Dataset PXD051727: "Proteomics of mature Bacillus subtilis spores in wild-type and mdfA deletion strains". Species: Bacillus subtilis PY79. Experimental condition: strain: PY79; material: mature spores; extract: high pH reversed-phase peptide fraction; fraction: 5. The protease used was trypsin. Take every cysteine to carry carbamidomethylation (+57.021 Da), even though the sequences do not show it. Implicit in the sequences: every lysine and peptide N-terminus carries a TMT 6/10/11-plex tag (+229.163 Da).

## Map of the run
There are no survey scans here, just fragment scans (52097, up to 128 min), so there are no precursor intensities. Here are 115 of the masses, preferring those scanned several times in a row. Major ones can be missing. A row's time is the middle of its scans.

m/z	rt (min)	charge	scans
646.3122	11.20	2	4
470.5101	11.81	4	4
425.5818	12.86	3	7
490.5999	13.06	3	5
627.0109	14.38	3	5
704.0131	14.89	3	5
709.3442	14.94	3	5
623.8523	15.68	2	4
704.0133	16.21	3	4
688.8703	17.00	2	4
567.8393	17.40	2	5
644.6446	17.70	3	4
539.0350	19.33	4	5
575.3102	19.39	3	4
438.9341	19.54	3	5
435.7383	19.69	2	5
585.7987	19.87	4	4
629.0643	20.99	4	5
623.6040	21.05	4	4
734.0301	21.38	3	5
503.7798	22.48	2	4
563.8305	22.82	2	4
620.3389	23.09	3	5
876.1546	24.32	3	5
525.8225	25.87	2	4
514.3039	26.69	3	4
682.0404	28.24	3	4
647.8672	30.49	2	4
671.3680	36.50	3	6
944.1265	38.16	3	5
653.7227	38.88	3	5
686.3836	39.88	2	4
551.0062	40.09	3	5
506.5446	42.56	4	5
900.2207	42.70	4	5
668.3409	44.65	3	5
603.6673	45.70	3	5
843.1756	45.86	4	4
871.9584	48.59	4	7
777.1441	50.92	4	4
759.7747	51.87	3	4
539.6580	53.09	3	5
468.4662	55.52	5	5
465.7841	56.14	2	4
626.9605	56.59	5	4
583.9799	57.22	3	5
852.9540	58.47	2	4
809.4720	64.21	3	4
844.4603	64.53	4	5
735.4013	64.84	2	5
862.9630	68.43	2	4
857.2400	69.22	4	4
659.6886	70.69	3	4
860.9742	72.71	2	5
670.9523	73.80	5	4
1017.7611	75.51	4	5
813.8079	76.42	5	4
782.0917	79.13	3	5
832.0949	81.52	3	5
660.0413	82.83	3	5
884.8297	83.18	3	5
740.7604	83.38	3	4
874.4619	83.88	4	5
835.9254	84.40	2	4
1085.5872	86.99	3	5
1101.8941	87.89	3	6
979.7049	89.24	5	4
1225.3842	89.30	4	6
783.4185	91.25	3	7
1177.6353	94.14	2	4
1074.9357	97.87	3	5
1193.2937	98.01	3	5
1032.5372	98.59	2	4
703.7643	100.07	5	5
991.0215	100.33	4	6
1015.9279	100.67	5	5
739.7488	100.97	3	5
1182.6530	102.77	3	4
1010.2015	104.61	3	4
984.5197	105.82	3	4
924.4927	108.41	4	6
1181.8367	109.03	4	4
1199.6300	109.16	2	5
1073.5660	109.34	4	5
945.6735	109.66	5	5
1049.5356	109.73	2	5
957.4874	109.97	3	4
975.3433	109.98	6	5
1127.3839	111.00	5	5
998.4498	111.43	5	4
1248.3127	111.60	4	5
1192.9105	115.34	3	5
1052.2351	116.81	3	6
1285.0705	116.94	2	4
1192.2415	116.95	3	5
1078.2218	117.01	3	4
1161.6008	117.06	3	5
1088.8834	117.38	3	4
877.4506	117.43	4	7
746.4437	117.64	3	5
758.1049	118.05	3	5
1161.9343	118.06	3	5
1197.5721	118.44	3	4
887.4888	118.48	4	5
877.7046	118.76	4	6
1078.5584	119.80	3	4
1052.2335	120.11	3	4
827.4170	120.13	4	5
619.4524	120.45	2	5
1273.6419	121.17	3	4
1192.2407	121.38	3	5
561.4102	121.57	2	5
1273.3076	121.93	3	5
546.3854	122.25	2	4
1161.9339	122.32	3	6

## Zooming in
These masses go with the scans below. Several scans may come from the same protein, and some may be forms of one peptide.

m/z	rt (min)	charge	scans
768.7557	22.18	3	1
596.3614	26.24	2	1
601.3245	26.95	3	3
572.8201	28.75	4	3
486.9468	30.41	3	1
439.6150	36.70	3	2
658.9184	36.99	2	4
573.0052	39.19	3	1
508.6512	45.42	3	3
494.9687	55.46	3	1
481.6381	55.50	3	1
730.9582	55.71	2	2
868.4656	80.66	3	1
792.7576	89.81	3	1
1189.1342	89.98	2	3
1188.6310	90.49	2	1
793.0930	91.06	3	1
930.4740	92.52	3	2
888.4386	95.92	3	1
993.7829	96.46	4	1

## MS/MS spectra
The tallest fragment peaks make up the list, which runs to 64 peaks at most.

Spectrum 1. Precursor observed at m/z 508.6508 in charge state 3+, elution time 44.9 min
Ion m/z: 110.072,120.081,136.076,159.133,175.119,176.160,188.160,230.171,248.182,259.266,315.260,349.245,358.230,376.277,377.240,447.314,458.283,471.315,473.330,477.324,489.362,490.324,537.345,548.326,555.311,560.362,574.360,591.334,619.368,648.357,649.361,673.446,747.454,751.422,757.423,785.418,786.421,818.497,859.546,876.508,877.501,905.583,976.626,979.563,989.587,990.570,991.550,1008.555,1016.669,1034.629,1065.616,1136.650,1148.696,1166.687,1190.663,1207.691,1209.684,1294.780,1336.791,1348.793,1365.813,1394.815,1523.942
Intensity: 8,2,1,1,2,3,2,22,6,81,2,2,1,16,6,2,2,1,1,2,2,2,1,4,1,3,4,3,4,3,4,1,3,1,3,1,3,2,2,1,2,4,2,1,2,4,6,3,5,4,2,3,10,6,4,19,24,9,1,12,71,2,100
Rank 1: FLEKGDK, 90%
Protein: Translation initiation factor IF-3 (infC, P55872)
Labelled peaks: 376.277 is y1, 548.326 is y3, 905.583 is y4, 1034.629 is y5, 574.360 is y6(2+), 377.240 is b1, 490.324 is b2, 619.368 is b3, 976.626 is b4, 349.245 is a1, 1523.942 is prec, 120.081 is Imm-F, 230.171 is intact tag

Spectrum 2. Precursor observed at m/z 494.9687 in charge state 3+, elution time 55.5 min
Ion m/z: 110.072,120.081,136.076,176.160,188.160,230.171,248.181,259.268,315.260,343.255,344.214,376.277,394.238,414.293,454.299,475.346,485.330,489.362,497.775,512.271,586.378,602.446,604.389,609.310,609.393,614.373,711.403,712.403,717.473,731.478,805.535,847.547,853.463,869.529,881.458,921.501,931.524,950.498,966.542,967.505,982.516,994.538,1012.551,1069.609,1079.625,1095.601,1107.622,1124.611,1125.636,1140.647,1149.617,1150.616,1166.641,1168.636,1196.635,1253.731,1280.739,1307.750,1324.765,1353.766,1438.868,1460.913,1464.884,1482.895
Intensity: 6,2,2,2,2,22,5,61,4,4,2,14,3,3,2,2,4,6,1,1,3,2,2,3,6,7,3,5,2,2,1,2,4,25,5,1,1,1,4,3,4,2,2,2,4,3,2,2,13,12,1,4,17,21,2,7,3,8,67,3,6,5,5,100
Rank 1: IAAEGSTLIK with a sodium ion in place of a proton (+21.982 Da) (unlocalised), 40%
Protein: Elongation factor Ts (tsf, P80700), if the peptide is right
Labelled peaks: 376.277 is y1, 489.362 is y2, 602.446 is y3, 847.547 is y6, 1069.609 is y8, 1140.647 is y9, 343.255 is b1, 414.293 is b2, 485.330 is b3, 881.458 is b7, 994.538 is b8, 1107.622 is b9, 315.260 is a1, 853.463 is a7, 966.542 is a8, 1079.625 is a9, 1482.895 is prec, 230.171 is intact tag

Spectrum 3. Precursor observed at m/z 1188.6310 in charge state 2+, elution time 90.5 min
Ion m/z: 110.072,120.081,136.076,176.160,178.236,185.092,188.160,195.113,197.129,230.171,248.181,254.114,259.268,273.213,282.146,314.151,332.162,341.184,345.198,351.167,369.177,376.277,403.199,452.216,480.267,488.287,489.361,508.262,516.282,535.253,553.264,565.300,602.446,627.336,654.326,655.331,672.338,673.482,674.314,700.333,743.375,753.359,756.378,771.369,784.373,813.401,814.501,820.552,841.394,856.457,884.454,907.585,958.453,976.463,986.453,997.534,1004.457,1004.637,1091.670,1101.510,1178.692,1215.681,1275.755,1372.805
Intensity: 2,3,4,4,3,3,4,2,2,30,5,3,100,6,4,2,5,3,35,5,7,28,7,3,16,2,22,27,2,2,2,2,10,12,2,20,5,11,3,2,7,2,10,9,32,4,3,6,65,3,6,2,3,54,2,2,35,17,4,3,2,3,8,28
Rank 1: DYFEGYPPSSPSFAILK, 99%
Protein: Bacilliredoxin BrxB (brxB, P54534)
Labelled peaks: 376.277 is y1, 489.361 is y2, 602.446 is y3, 673.482 is y4, 820.552 is y5, 907.585 is y6, 1004.637 is y7, 1091.670 is y8, 1178.692 is y9, 1275.755 is y10, 1372.805 is y11, 345.198 is b1, 508.262 is b2, 655.331 is b3, 784.373 is b4, 841.394 is b5, 1004.457 is b6, 1101.510 is b7, 986.453 is b6-18, 480.267 is a2, 627.336 is a3, 756.378 is a4, 813.401 is a5, 976.463 is a6, 185.092 is internal-PS, 195.113 is internal-PP, 282.146 is internal-PPS, 314.151 is internal-PSF-18, 332.162 is internal-PSF, 369.177 is internal-PPSS, 403.199 is internal-PSFA, 516.282 is internal-PSFAI, 553.264 is internal-PPSSPS, 120.081 is Imm-F, 136.076 is Imm-Y, 230.171 is intact tag

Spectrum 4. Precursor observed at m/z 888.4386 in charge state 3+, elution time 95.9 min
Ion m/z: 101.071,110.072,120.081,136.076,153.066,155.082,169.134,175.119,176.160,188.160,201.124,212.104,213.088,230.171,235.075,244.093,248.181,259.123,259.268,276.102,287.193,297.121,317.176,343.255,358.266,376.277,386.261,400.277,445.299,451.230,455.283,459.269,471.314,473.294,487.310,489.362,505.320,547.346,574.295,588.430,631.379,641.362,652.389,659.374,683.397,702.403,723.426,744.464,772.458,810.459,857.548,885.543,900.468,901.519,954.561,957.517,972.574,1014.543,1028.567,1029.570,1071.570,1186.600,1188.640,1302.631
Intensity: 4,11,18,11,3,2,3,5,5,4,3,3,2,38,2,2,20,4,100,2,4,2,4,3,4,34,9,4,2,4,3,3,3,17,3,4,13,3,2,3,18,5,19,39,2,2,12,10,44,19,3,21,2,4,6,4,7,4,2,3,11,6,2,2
Rank 1: GVSWLLSM(ox)QN(deam)N(deam)DGGFSAFEK, 55%; GVSWLLSM(ox)Q(deam)NN(deam)DGGFSAFEK, 20%; GVSWLLSM(ox)Q(deam)N(deam)NDGGFSAFEK, 15%; GVSWLLSM(ox)QNN(deam)DGGFSAFEK isolated at M+1, 5%
Protein: Sporulenol synthase (sqhC, Q796C3)
Labelled peaks for the first candidate: 376.277 is y1, 505.320 is y2, 652.389 is y3, 723.426 is y4, 810.459 is y5, 1014.543 is y7, 1071.570 is y8, 1186.600 is y9, 287.193 is b1, 386.261 is b2, 473.294 is b3, 659.374 is b4, 772.458 is b5, 885.543 is b6, 972.574 is b7, 487.310 is y2-18, 455.283 is b3-18, 641.362 is b4-18, 954.561 is b7-18, 358.266 is a2, 445.299 is a3, 631.379 is a4, 744.464 is a5, 857.548 is a6, 201.124 is internal-LS, 235.075 is internal-SM(ox), 244.093 is internal-QN(deam), 276.102 is internal-M(ox)Q, 101.071 is Imm-Q, 120.081 is Imm-F, 230.171 is intact tag

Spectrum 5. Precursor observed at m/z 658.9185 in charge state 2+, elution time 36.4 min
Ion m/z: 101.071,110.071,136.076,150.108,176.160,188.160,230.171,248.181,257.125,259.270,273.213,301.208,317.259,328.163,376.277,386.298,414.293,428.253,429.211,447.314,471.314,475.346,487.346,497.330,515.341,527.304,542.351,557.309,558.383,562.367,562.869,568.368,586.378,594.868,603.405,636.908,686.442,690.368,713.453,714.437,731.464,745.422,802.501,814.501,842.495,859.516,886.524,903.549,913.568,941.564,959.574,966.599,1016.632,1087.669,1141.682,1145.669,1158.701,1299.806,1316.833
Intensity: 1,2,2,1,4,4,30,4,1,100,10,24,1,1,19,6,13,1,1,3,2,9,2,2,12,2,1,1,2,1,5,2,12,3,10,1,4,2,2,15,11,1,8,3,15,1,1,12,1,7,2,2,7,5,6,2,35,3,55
Rank 1: AITAQQVK, 99%
Protein: Elongation factor Ts (tsf, P80700)
Labelled peaks: 376.277 is y1, 475.346 is y2, 603.405 is y3, 731.464 is y4, 802.501 is y5, 903.549 is y6, 1016.632 is y7, 301.208 is b1, 414.293 is b2, 515.341 is b3, 586.378 is b4, 714.437 is b5, 842.495 is b6, 941.564 is b7, 713.453 is y4-18, 886.524 is y6-17, 497.330 is b3-18, 568.368 is b4-18, 273.213 is a1, 386.298 is a2, 487.346 is a3, 558.383 is a4, 686.442 is a5, 814.501 is a6, 913.568 is a7, 1316.833 is prec, 328.163 is internal-AQQ, 429.211 is internal-TAQQ, 101.071 is Imm-Q, 230.171 is intact tag

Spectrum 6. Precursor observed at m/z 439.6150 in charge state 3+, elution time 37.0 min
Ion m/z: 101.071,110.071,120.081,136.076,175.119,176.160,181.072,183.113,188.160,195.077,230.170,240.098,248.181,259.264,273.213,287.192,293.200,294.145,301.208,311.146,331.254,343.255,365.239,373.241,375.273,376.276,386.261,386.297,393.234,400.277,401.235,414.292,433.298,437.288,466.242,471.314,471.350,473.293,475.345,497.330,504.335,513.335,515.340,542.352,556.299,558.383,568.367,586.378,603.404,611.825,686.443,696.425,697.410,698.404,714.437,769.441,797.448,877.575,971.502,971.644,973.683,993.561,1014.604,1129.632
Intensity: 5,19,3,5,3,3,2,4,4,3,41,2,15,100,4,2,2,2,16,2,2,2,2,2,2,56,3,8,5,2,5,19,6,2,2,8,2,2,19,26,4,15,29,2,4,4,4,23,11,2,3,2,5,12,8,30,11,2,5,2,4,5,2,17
Same neutral mass as scan 5, at another charge. Recurring here: that scan's b1, b2, b3, b4, b5, y1, y2 and y3.
Rank 1: AITAQQVK, 99%
Protein: Elongation factor Ts (tsf, P80700)
Labelled peaks: 376.276 is y1, 475.345 is y2, 603.404 is y3, 301.208 is b1, 414.292 is b2, 515.340 is b3, 586.378 is b4, 714.437 is b5, 497.330 is b3-18, 568.367 is b4-18, 696.425 is b5-18, 697.410 is b5-17, 273.213 is a1, 386.297 is a2, 558.383 is a4, 686.443 is a5, 101.071 is Imm-Q, 230.170 is intact tag

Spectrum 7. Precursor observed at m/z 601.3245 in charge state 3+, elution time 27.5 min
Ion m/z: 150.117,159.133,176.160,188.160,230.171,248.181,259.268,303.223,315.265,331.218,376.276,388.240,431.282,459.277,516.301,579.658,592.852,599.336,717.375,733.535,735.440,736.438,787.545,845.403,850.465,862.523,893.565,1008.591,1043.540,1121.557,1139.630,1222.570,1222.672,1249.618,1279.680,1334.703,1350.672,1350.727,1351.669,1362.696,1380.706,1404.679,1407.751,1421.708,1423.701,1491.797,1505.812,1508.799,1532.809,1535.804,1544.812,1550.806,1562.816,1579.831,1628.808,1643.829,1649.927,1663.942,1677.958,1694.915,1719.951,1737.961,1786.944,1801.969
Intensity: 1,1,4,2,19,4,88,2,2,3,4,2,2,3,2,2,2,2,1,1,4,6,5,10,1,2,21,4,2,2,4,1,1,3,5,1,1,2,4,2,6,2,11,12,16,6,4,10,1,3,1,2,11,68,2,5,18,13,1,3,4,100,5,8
Rank 1: TGAGM(ox)MDCKK, 80%; TGAGMM(ox)DCKK, 5%
The peaks do not settle the modification site.
Protein: Elongation factor Ts (tsf, P80700)
Labelled peaks for the first candidate: 376.276 is y1, 733.535 is y2, 893.565 is y3, 1008.591 is y4, 1139.630 is y5, 331.218 is b1, 388.240 is b2, 459.277 is b3, 516.301 is b4, 1222.672 is y6-64, 1350.727 is y8-64, 1407.751 is y9-64, 599.336 is b5-64, 845.403 is b7-64, 1362.696 is b9-64, 303.223 is a1, 431.282 is a3, 1801.969 is prec, 230.171 is intact tag

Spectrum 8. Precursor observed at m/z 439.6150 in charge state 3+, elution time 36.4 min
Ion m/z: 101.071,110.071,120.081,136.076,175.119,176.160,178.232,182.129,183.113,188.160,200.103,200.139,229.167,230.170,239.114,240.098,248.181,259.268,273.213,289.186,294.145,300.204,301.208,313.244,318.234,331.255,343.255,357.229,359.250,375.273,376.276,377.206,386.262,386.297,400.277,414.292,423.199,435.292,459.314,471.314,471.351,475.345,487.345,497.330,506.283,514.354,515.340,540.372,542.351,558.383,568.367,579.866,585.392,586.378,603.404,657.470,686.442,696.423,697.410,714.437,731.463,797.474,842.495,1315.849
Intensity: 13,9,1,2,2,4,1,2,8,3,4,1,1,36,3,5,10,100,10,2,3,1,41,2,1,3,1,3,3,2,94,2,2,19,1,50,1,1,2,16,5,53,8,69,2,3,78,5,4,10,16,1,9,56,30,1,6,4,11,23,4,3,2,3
Same precursor as scan 6. Shared peaks include scan 6's b1, b2, b3, b4, b5, y1, y2 and y3.
Rank 1: AITAQQVK, 99%
Protein: Elongation factor Ts (tsf, P80700)
Labelled peaks: 376.276 is y1, 475.345 is y2, 603.404 is y3, 731.463 is y4, 301.208 is b1, 414.292 is b2, 515.340 is b3, 586.378 is b4, 714.437 is b5, 842.495 is b6, 359.250 is y1-17, 585.392 is y3-18, 497.330 is b3-18, 568.367 is b4-18, 696.423 is b5-18, 697.410 is b5-17, 273.213 is a1, 386.297 is a2, 487.345 is a3, 558.383 is a4, 686.442 is a5, 200.103 is internal-AQ, 101.071 is Imm-Q, 230.170 is intact tag

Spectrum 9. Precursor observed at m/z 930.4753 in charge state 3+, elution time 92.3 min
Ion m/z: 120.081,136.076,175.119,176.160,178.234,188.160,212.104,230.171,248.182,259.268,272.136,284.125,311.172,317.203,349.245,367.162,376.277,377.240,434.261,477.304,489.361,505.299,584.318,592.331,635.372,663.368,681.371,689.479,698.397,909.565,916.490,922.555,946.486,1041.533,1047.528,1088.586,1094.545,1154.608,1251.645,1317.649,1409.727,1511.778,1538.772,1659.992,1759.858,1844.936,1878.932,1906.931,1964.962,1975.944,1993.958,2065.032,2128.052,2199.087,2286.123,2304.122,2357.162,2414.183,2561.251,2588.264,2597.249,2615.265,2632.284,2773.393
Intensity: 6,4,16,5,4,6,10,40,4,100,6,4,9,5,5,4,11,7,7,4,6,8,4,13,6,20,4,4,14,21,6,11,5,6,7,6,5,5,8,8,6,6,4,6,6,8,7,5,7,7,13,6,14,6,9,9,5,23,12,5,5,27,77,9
Rank 1: no confident match

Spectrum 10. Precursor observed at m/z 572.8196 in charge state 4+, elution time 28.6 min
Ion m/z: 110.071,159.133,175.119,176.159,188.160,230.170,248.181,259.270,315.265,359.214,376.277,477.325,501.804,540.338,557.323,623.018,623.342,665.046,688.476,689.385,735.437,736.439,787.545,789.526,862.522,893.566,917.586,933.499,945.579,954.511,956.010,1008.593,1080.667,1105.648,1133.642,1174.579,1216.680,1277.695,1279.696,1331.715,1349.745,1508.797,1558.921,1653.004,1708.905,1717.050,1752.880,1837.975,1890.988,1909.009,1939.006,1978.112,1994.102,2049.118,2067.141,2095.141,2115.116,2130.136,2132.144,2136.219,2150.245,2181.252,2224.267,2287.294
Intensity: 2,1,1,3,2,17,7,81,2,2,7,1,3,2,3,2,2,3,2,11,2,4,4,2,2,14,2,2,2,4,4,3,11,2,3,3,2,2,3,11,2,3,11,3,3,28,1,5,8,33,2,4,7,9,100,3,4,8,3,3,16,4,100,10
Rank 1: EKTGAGMM(ox)DCKK, 80%; EKTGAGM(ox)MDCKK, 10%
The peaks do not settle the modification site.
Protein: Elongation factor Ts (tsf, P80700)
Labelled peaks for the first candidate: 376.277 is y1, 893.566 is y3, 1008.593 is y4, 359.214 is b1, 945.579 is b5, 501.804 is b6(2+), 1133.642 is b7, 1279.696 is y7-64, 1508.797 is y10-64, 1216.680 is b8-64, 688.476 is a2, 789.526 is a3, 917.586 is a5, 1105.648 is a7, 230.170 is intact tag

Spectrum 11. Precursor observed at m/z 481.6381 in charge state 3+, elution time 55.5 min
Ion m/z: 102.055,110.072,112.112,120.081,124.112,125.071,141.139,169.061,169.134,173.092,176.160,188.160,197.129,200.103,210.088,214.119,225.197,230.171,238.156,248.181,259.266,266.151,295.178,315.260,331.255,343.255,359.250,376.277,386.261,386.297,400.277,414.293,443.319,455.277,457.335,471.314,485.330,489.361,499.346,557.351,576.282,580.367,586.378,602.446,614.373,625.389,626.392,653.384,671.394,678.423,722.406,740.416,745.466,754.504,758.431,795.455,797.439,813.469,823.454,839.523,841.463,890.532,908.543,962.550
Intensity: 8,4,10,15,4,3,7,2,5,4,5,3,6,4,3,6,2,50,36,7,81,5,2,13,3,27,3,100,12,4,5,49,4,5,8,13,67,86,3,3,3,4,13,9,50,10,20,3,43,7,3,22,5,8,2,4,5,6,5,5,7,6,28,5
Rank 1: IAAEGS(-h2o)TLIK, 70%; IAAEGST(-h2o)LIK, 20%
The peaks do not settle the modification site.
Protein: Elongation factor Ts (tsf, P80700)
Labelled peaks for the first candidate: 376.277 is y1, 489.361 is y2, 602.446 is y3, 343.255 is b1, 414.293 is b2, 485.330 is b3, 614.373 is b4, 671.394 is b5, 740.416 is b6, 841.463 is b7, 359.250 is y1-17, 754.504 is y5-18, 653.384 is b5-18, 722.406 is b6-18, 823.454 is b7-18, 315.260 is a1, 386.297 is a2, 457.335 is a3, 586.378 is a4, 813.469 is a7, 102.055 is Imm-E, 230.171 is intact tag

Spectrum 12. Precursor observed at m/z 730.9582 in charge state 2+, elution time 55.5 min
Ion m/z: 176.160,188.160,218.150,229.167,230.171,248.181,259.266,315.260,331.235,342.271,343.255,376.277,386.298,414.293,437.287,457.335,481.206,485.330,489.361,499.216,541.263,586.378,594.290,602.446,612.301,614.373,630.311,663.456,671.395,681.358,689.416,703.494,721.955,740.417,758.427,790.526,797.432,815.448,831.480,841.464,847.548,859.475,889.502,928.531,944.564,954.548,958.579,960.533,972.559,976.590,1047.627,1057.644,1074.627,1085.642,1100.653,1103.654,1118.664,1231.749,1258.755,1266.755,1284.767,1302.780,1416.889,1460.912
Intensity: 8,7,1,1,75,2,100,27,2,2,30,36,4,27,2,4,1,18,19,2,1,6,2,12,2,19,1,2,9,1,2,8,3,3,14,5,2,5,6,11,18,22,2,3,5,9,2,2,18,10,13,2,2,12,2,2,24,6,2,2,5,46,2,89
Rank 1: IAAEGSTLIK, 99%
Protein: Elongation factor Ts (tsf, P80700)
Labelled peaks: 376.277 is y1, 489.361 is y2, 602.446 is y3, 703.494 is y4, 790.526 is y5, 847.548 is y6, 976.590 is y7, 1047.627 is y8, 1118.664 is y9, 343.255 is b1, 414.293 is b2, 485.330 is b3, 614.373 is b4, 671.395 is b5, 758.427 is b6, 859.475 is b7, 972.559 is b8, 1085.642 is b9, 958.579 is y7-18, 1100.653 is y9-18, 740.417 is b6-18, 841.464 is b7-18, 954.548 is b8-18, 315.260 is a1, 386.298 is a2, 457.335 is a3, 586.378 is a4, 831.480 is a7, 944.564 is a8, 1057.644 is a9, 721.955 is prec-18(2+), 1460.912 is prec, 230.171 is intact tag

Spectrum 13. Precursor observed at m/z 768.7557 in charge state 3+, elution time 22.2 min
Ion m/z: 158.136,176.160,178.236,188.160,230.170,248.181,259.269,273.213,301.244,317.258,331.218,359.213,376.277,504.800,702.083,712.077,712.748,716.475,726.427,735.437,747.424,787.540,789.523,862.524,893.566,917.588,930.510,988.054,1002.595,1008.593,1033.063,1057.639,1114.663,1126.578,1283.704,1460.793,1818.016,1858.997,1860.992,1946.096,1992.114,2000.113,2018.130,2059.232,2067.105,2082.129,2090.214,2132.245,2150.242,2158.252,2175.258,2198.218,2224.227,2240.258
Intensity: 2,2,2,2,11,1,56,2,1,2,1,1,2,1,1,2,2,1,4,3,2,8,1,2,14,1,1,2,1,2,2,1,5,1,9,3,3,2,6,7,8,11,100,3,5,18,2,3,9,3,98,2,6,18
Rank 1: EKTGAGM(ox)M(ox)DCKK, 90%
Protein: Elongation factor Ts (tsf, P80700)
Labelled peaks: 376.277 is y1, 893.566 is y3, 1008.593 is y4, 504.800 is y4(2+), 359.213 is b1, 716.475 is b2, 1002.595 is b6, 331.218 is a1, 789.523 is a3, 747.424 is prec-64(3+), 230.170 is intact tag

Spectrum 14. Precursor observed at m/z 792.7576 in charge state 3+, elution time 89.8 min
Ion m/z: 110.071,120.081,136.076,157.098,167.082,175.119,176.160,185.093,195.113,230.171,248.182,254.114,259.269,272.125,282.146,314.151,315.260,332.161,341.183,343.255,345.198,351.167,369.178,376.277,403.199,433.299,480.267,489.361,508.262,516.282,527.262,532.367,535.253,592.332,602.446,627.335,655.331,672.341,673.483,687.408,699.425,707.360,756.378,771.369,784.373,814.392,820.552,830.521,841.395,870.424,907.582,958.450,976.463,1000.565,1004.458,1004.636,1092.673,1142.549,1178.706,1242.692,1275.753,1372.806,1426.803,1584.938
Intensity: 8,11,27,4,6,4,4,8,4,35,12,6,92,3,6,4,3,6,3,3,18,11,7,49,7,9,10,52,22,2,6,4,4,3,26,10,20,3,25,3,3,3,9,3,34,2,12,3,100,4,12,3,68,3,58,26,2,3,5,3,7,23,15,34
The same neutral mass as scan 3, at another charge. The peaks in common include that scan's y3, y4, y5, y6, y7, y9, y10 and y11.
Rank 1: DYFEGYPPSSPSFAILK, 99%
Protein: Bacilliredoxin BrxB (brxB, P54534)
Labelled peaks: 376.277 is y1, 489.361 is y2, 602.446 is y3, 673.483 is y4, 820.552 is y5, 907.582 is y6, 1004.636 is y7, 1178.706 is y9, 1275.753 is y10, 1372.806 is y11, 345.198 is b1, 508.262 is b2, 655.331 is b3, 784.373 is b4, 841.395 is b5, 1004.458 is b6, 480.267 is a2, 627.335 is a3, 756.378 is a4, 976.463 is a6, 157.098 is internal-PS-28, 167.082 is internal-PS-18, 185.093 is internal-PS, 195.113 is internal-PP, 254.114 is internal-PSS-18, 272.125 is internal-PSS, 282.146 is internal-PPS, 314.151 is internal-PSF-18, 332.161 is internal-PSF, 369.178 is internal-PPSS, 403.199 is internal-PSFA, 516.282 is internal-PSFAI, 120.081 is Imm-F, 136.076 is Imm-Y, 230.171 is intact tag

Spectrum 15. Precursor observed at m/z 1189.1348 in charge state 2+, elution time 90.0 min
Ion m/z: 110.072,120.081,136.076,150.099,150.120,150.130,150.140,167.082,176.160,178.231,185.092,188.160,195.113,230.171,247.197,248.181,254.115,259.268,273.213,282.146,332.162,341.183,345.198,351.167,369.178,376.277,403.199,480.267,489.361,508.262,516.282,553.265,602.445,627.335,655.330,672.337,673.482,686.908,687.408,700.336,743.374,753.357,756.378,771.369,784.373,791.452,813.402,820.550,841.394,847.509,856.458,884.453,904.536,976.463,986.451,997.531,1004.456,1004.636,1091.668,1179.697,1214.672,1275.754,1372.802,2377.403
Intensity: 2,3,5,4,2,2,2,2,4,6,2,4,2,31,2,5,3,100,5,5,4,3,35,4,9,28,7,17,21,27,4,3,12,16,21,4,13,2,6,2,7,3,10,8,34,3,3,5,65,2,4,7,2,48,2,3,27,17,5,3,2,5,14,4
Rank 1: DYFEGYPPSSPSFAILK isolated at M+1, 99%
Protein: Bacilliredoxin BrxB (brxB, P54534)
Labelled peaks: 376.277 is y1, 489.361 is y2, 602.445 is y3, 673.482 is y4, 820.550 is y5, 1004.636 is y7, 1091.668 is y8, 1275.754 is y10, 1372.802 is y11, 686.908 is y11(2+), 345.198 is b1, 508.262 is b2, 655.330 is b3, 784.373 is b4, 841.394 is b5, 1004.456 is b6, 986.451 is b6-18, 480.267 is a2, 627.335 is a3, 756.378 is a4, 813.402 is a5, 976.463 is a6, 167.082 is internal-PS-18, 185.092 is internal-PS, 195.113 is internal-PP, 282.146 is internal-PPS, 332.162 is internal-PSF, 369.178 is internal-PPSS, 403.199 is internal-PSFA, 516.282 is internal-PSFAI, 553.265 is internal-PPSSPS, 120.081 is Imm-F, 136.076 is Imm-Y, 230.171 is intact tag, 687.408 is y11(2+) iso1

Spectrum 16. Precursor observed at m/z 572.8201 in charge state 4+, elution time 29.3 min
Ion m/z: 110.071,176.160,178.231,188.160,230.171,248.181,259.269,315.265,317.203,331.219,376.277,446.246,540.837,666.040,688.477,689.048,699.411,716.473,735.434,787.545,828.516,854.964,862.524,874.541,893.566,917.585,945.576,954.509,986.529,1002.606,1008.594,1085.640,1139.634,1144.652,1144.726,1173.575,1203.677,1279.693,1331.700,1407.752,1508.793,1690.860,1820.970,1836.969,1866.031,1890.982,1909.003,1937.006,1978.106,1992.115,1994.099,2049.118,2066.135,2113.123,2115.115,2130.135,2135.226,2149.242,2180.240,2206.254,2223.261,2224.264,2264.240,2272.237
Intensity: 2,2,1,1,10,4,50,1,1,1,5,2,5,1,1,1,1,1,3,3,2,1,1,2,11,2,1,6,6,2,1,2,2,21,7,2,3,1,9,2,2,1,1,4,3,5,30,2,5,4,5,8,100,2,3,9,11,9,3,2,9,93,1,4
Relative to scan 13, the neutral mass is about 15.99 Da lighter. The peaks in common include scan 13's b2, b6, y1, y3 and y4.
Rank 1: EKTGAGM(ox)MDCKK, 85%; EKTGAGMM(ox)DCKK, 5%
The peaks do not settle the modification site.
Protein: Elongation factor Ts (tsf, P80700)
Labelled peaks for the first candidate: 376.277 is y1, 893.566 is y3, 1008.594 is y4, 1139.634 is y5, 716.473 is b2, 874.541 is b4, 945.576 is b5, 1002.606 is b6, 1279.693 is y7-64, 1407.752 is y9-64, 1508.793 is y10-64, 1085.640 is b7-64, 1331.700 is b9-64, 331.219 is a1, 688.477 is a2, 917.585 is a5, 230.171 is intact tag

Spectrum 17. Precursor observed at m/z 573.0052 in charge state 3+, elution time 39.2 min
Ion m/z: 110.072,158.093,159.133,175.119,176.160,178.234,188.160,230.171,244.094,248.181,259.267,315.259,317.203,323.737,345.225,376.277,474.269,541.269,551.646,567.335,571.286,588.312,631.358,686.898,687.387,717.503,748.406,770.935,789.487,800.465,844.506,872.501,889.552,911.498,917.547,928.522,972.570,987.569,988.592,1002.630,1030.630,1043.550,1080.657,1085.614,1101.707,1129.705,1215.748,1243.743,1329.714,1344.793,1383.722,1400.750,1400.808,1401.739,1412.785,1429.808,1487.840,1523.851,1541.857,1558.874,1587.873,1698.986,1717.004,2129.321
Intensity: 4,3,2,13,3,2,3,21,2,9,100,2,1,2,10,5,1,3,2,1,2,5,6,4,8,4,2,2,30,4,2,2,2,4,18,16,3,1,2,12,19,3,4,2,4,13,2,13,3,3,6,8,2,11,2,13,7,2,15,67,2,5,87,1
Rank 1: SKDQLVNEGIR, 99%
Protein: Translation initiation factor IF-3 (infC, P55872)
Labelled peaks: 175.119 is y1, 345.225 is y3, 474.269 is y4, 588.312 is y5, 800.465 is y7, 928.522 is y8, 1043.550 is y9, 1400.808 is y10, 317.203 is b1, 789.487 is b3, 917.547 is b4, 1030.630 is b5, 1129.705 is b6, 1243.743 is b7, 686.898 is b8(2+), 1429.808 is b9, 158.093 is y1-17, 571.286 is y5-17, 911.498 is y8-17, 1412.785 is b9-17, 889.552 is a4, 1002.630 is a5, 1101.707 is a6, 1215.748 is a7, 567.335 is prec-17(3+), 1717.004 is prec, 230.171 is intact tag

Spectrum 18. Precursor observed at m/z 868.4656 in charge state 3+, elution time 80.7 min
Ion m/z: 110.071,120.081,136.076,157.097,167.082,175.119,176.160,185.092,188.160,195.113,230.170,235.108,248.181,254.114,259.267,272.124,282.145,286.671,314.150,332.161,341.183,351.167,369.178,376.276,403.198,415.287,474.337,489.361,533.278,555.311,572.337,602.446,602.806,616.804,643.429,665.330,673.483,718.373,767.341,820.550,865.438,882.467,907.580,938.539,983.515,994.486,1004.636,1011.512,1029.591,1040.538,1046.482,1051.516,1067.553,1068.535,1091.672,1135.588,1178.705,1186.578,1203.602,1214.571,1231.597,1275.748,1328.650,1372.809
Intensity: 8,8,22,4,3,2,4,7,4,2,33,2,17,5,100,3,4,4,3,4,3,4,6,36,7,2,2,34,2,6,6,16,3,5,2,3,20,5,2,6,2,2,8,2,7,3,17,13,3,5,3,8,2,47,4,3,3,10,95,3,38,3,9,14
Compared with scan 14, this peptide measures about 227.12 Da heavier. The peaks in common include scan 14's y3, y4, y5, y6, y7, y9, y10 and y11. Moved by the same mass: scan 14's b3 to 882.467 (b5 here), b4 to 1011.512 (b6 here), b5 to 1068.535 (b7 here), b6 to 1231.597 (b8 here).
Rank 1: ARDYFEGYPPSSPSFAILK, 99%
Protein: Bacilliredoxin BrxB (brxB, P54534)
Labelled peaks: 376.276 is y1, 489.361 is y2, 602.446 is y3, 673.483 is y4, 820.550 is y5, 907.580 is y6, 1004.636 is y7, 1091.672 is y8, 1178.705 is y9, 1275.748 is y10, 1372.809 is y11, 572.337 is b3, 286.671 is b3(2+), 882.467 is b5, 1011.512 is b6, 1068.535 is b7, 1231.597 is b8, 1328.650 is b9, 555.311 is b3-17, 718.373 is b4-17, 865.438 is b5-17, 994.486 is b6-17, 1051.516 is b7-17, 1214.571 is b8-17, 983.515 is a6, 1040.538 is a7, 1203.602 is a8, 157.097 is internal-PS-28, 167.082 is internal-PS-18, 185.092 is internal-PS, 195.113 is internal-PP, 235.108 is internal-SF, 254.114 is internal-PSS-18, 272.124 is internal-PSS, 282.145 is internal-PPS, 314.150 is internal-PSF-18, 332.161 is internal-PSF, 369.178 is internal-PPSS, 403.198 is internal-PSFA, 120.081 is Imm-F, 136.076 is Imm-Y, 230.170 is intact tag

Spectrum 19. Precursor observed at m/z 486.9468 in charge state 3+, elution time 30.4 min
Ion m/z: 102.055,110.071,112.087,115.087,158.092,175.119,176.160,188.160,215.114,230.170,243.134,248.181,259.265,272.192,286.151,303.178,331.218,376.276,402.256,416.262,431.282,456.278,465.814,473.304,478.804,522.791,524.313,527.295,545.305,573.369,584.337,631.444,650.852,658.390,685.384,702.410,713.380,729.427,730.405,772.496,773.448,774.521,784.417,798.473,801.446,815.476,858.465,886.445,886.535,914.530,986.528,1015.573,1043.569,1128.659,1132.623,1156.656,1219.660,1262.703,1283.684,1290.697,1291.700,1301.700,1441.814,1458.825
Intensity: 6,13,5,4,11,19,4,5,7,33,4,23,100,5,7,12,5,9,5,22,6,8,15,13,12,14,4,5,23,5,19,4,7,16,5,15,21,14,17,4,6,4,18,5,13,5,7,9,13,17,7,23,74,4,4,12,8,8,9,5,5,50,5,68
Rank 1: SRQEALEIAGR, 99%
Protein: Translation initiation factor IF-3 (infC, P55872)
Labelled peaks: 175.119 is y1, 303.178 is y3, 416.262 is y4, 545.305 is y5, 658.390 is y6, 729.427 is y7, 858.465 is y8, 986.528 is y9, 473.304 is b2, 730.405 is b4, 801.446 is b5, 914.530 is b6, 1043.569 is b7, 1156.656 is b8, 158.092 is y1-17, 215.114 is y2-17, 286.151 is y3-17, 527.295 is y5-18, 456.278 is b2-17, 584.337 is b3-17, 713.380 is b4-17, 784.417 is b5-17, 573.369 is a3, 702.410 is a4, 773.448 is a5, 886.535 is a6, 1015.573 is a7, 1128.659 is a8, 1458.825 is prec, 243.134 is internal-LE, 102.055 is Imm-E, 112.087 is Imm-R-17, 230.170 is intact tag

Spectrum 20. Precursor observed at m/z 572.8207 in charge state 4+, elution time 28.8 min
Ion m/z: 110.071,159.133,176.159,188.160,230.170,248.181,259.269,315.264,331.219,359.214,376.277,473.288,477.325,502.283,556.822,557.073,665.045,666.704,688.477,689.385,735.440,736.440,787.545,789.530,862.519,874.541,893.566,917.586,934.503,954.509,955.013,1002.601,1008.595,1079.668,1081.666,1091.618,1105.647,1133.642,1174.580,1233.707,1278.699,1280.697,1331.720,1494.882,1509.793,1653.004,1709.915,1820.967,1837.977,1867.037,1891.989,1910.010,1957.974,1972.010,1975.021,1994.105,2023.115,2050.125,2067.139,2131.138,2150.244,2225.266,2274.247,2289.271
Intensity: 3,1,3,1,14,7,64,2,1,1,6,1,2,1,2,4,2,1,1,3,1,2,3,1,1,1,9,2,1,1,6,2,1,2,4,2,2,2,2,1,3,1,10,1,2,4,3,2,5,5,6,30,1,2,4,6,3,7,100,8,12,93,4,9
Same precursor as scan 16. A modification may sit on another residue here, which would move the fragments between the two sites. Shared peaks include scan 16's b4, b6, y1, y3 and y4.
Rank 1: EKTGAGMM(ox)DCKK, 85%; EKTGAGM(ox)MDCKK, 5%
The peaks do not settle the modification site.
Protein: Elongation factor Ts (tsf, P80700)
Labelled peaks for the first candidate: 376.277 is y1, 893.566 is y3, 1008.595 is y4, 359.214 is b1, 874.541 is b4, 473.288 is b5(2+), 1002.601 is b6, 1133.642 is b7, 331.219 is a1, 688.477 is a2, 789.530 is a3, 1105.647 is a7, 556.822 is prec-64(4+), 230.170 is intact tag, 557.073 is prec-64(4+) iso1

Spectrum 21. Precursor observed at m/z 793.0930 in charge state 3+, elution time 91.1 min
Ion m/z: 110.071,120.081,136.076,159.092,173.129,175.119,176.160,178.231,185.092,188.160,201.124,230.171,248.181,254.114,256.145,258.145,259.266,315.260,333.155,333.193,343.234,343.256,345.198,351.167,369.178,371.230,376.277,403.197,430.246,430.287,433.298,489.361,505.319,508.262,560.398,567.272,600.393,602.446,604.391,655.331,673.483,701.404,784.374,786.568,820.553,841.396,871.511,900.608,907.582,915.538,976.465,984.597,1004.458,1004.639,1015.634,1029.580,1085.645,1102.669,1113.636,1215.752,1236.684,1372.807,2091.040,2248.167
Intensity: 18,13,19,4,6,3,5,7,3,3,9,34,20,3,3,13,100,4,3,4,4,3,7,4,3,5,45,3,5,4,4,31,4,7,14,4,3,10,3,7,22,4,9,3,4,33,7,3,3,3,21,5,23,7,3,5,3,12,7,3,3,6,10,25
Rank 1: DYFEGYPPSSPSFAILK isolated at M+1, 99%
Protein: Bacilliredoxin BrxB (brxB, P54534)
Labelled peaks: 376.277 is y1, 489.361 is y2, 602.446 is y3, 673.483 is y4, 820.553 is y5, 907.582 is y6, 1004.639 is y7, 1372.807 is y11, 345.198 is b1, 508.262 is b2, 655.331 is b3, 784.374 is b4, 841.396 is b5, 1004.458 is b6, 976.465 is a6, 369.178 is internal-PPSS, 403.197 is internal-PSFA, 120.081 is Imm-F, 136.076 is Imm-Y, 230.171 is intact tag

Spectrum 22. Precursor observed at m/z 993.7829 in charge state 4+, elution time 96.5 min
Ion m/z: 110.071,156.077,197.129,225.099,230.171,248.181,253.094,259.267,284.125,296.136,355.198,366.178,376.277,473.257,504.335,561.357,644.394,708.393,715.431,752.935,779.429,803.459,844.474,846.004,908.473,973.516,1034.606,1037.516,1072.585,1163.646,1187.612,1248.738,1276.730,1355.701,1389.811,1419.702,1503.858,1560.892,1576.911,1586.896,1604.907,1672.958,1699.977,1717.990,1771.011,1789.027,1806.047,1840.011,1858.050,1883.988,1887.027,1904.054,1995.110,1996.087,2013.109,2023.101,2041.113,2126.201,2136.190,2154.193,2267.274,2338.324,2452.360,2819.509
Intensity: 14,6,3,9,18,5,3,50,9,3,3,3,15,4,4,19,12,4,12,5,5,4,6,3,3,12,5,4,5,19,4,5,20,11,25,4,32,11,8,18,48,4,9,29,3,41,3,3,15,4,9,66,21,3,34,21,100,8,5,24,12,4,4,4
Rank 1: NEGFKELLNTLADHLLANTPADVEEAM(ox)GQK, 99%
Protein: Elongation factor Ts (tsf, P80700)
Labelled peaks: 376.277 is y1, 504.335 is y2, 561.357 is y3, 708.393 is y4, 779.429 is y5, 908.473 is y6, 1037.516 is y7, 1419.702 is y11, 473.257 is b2, 1034.606 is b5, 1163.646 is b6, 1276.730 is b7, 1389.811 is b8, 1503.858 is b9, 1604.907 is b10, 1717.990 is b11, 1789.027 is b12, 1904.054 is b13, 2041.113 is b14, 2154.193 is b15, 2267.274 is b16, 2338.324 is b17, 2452.360 is b18, 644.394 is y4-64, 715.431 is y5-64, 844.474 is y6-64, 973.516 is y7-64, 1072.585 is y8-64, 1187.612 is y9-64, 1355.701 is y11-64, 1586.896 is b10-18, 1699.977 is b11-18, 1771.011 is b12-18, 1887.027 is b13-17, 2023.101 is b14-18, 2136.190 is b15-18, 2819.509 is b22-17, 1248.738 is a7, 1576.911 is a10, 2013.109 is a14, 2126.201 is a15, 225.099 is internal-DH-28, 253.094 is internal-DH, 284.125 is internal-PAD, 366.178 is internal-DHL, 110.071 is Imm-H, 230.171 is intact tag

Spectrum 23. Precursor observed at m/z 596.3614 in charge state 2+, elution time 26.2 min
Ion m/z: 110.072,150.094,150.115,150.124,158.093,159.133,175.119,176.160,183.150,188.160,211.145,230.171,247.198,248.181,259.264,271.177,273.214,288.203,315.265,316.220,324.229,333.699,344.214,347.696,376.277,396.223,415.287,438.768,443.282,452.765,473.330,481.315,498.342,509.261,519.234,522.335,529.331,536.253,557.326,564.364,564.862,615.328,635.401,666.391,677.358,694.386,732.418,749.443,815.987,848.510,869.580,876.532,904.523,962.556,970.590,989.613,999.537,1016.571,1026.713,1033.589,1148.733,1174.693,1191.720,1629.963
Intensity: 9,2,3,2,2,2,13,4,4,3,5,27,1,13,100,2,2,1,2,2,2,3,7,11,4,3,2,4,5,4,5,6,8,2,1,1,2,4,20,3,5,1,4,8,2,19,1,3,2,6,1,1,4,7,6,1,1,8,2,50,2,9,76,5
Rank 1: NVNHPLIR, 99%
Protein: Sporulenol synthase (sqhC, Q796C3)
Labelled peaks: 175.119 is y1, 288.203 is y2, 498.342 is y4, 635.401 is y5, 749.443 is y6, 848.510 is y7, 344.214 is b1, 443.282 is b2, 557.326 is b3, 694.386 is b4, 347.696 is b4(2+), 396.223 is b5(2+), 904.523 is b6, 452.765 is b6(2+), 158.093 is y1-17, 271.177 is y2-17, 481.315 is y4-17, 732.418 is y6-17, 677.358 is b4-17, 316.220 is a1, 415.287 is a2, 529.331 is a3, 666.391 is a4, 876.532 is a6, 1191.720 is prec, 324.229 is internal-PLI, 110.072 is Imm-H, 230.171 is intact tag

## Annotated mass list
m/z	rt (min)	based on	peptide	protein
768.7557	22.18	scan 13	EKTGAGM(ox)M(ox)DCKK	tsf
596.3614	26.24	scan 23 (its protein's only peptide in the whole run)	NVNHPLIR	sqhC (rests on one peptide)
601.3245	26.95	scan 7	TGAGM(ox)MDCKK (site uncertain)	tsf
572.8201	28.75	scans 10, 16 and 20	EKTGAGMM(ox)DCKK (site uncertain)	tsf
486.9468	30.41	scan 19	SRQEALEIAGR	infC
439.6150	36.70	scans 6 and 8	AITAQQVK	tsf
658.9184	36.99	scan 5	AITAQQVK	tsf
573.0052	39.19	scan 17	SKDQLVNEGIR	infC
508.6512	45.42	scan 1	FLEKGDK	infC
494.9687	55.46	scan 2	IAAEGSTLIK with a sodium ion in place of a proton (+21.982 Da); the site is not settled (only a guess)	tsf, if the peptide is right
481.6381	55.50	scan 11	IAAEGS(-h2o)TLIK (site uncertain)	tsf
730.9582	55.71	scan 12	IAAEGSTLIK	tsf
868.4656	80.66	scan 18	ARDYFEGYPPSSPSFAILK	brxB
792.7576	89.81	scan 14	DYFEGYPPSSPSFAILK	brxB
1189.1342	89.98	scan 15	DYFEGYPPSSPSFAILK isolated at M+1	brxB
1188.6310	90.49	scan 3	DYFEGYPPSSPSFAILK	brxB
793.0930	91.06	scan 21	DYFEGYPPSSPSFAILK isolated at M+1	brxB
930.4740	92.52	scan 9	unknown	-
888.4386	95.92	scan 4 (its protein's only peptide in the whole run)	GVSWLLSM(ox)QN(deam)N(deam)DGGFSAFEK (modification uncertain)	sqhC (rests on one peptide)
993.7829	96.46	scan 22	NEGFKELLNTLADHLLANTPADVEEAM(ox)GQK	tsf

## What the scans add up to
- Scans 1, 17 and 19: 3 peptides of Translation initiation factor IF-3 (infC, P55872). These scans cover residues 3-13, 31-41 and 110-116 of its 173 residues.
- Scans 3, 14, 15, 18 and 21: 2 peptides of Bacilliredoxin BrxB (brxB, P54534). These scans cover residues 91-109 of its 145 residues.
- Scans 4 and 23: 2 peptides of Sporulenol synthase (sqhC, Q796C3). These scans cover residues 398-425 of its 632 residues.
- Scans 5, 6, 7, 8, 10, 11, 12, 13, 16, 20 and 22: 5 peptides of Elongation factor Ts (tsf, P80700). These scans cover residues 2-9, 13-24, 55-64 and 85-114 of its 293 residues. Scan 2 may belong here too.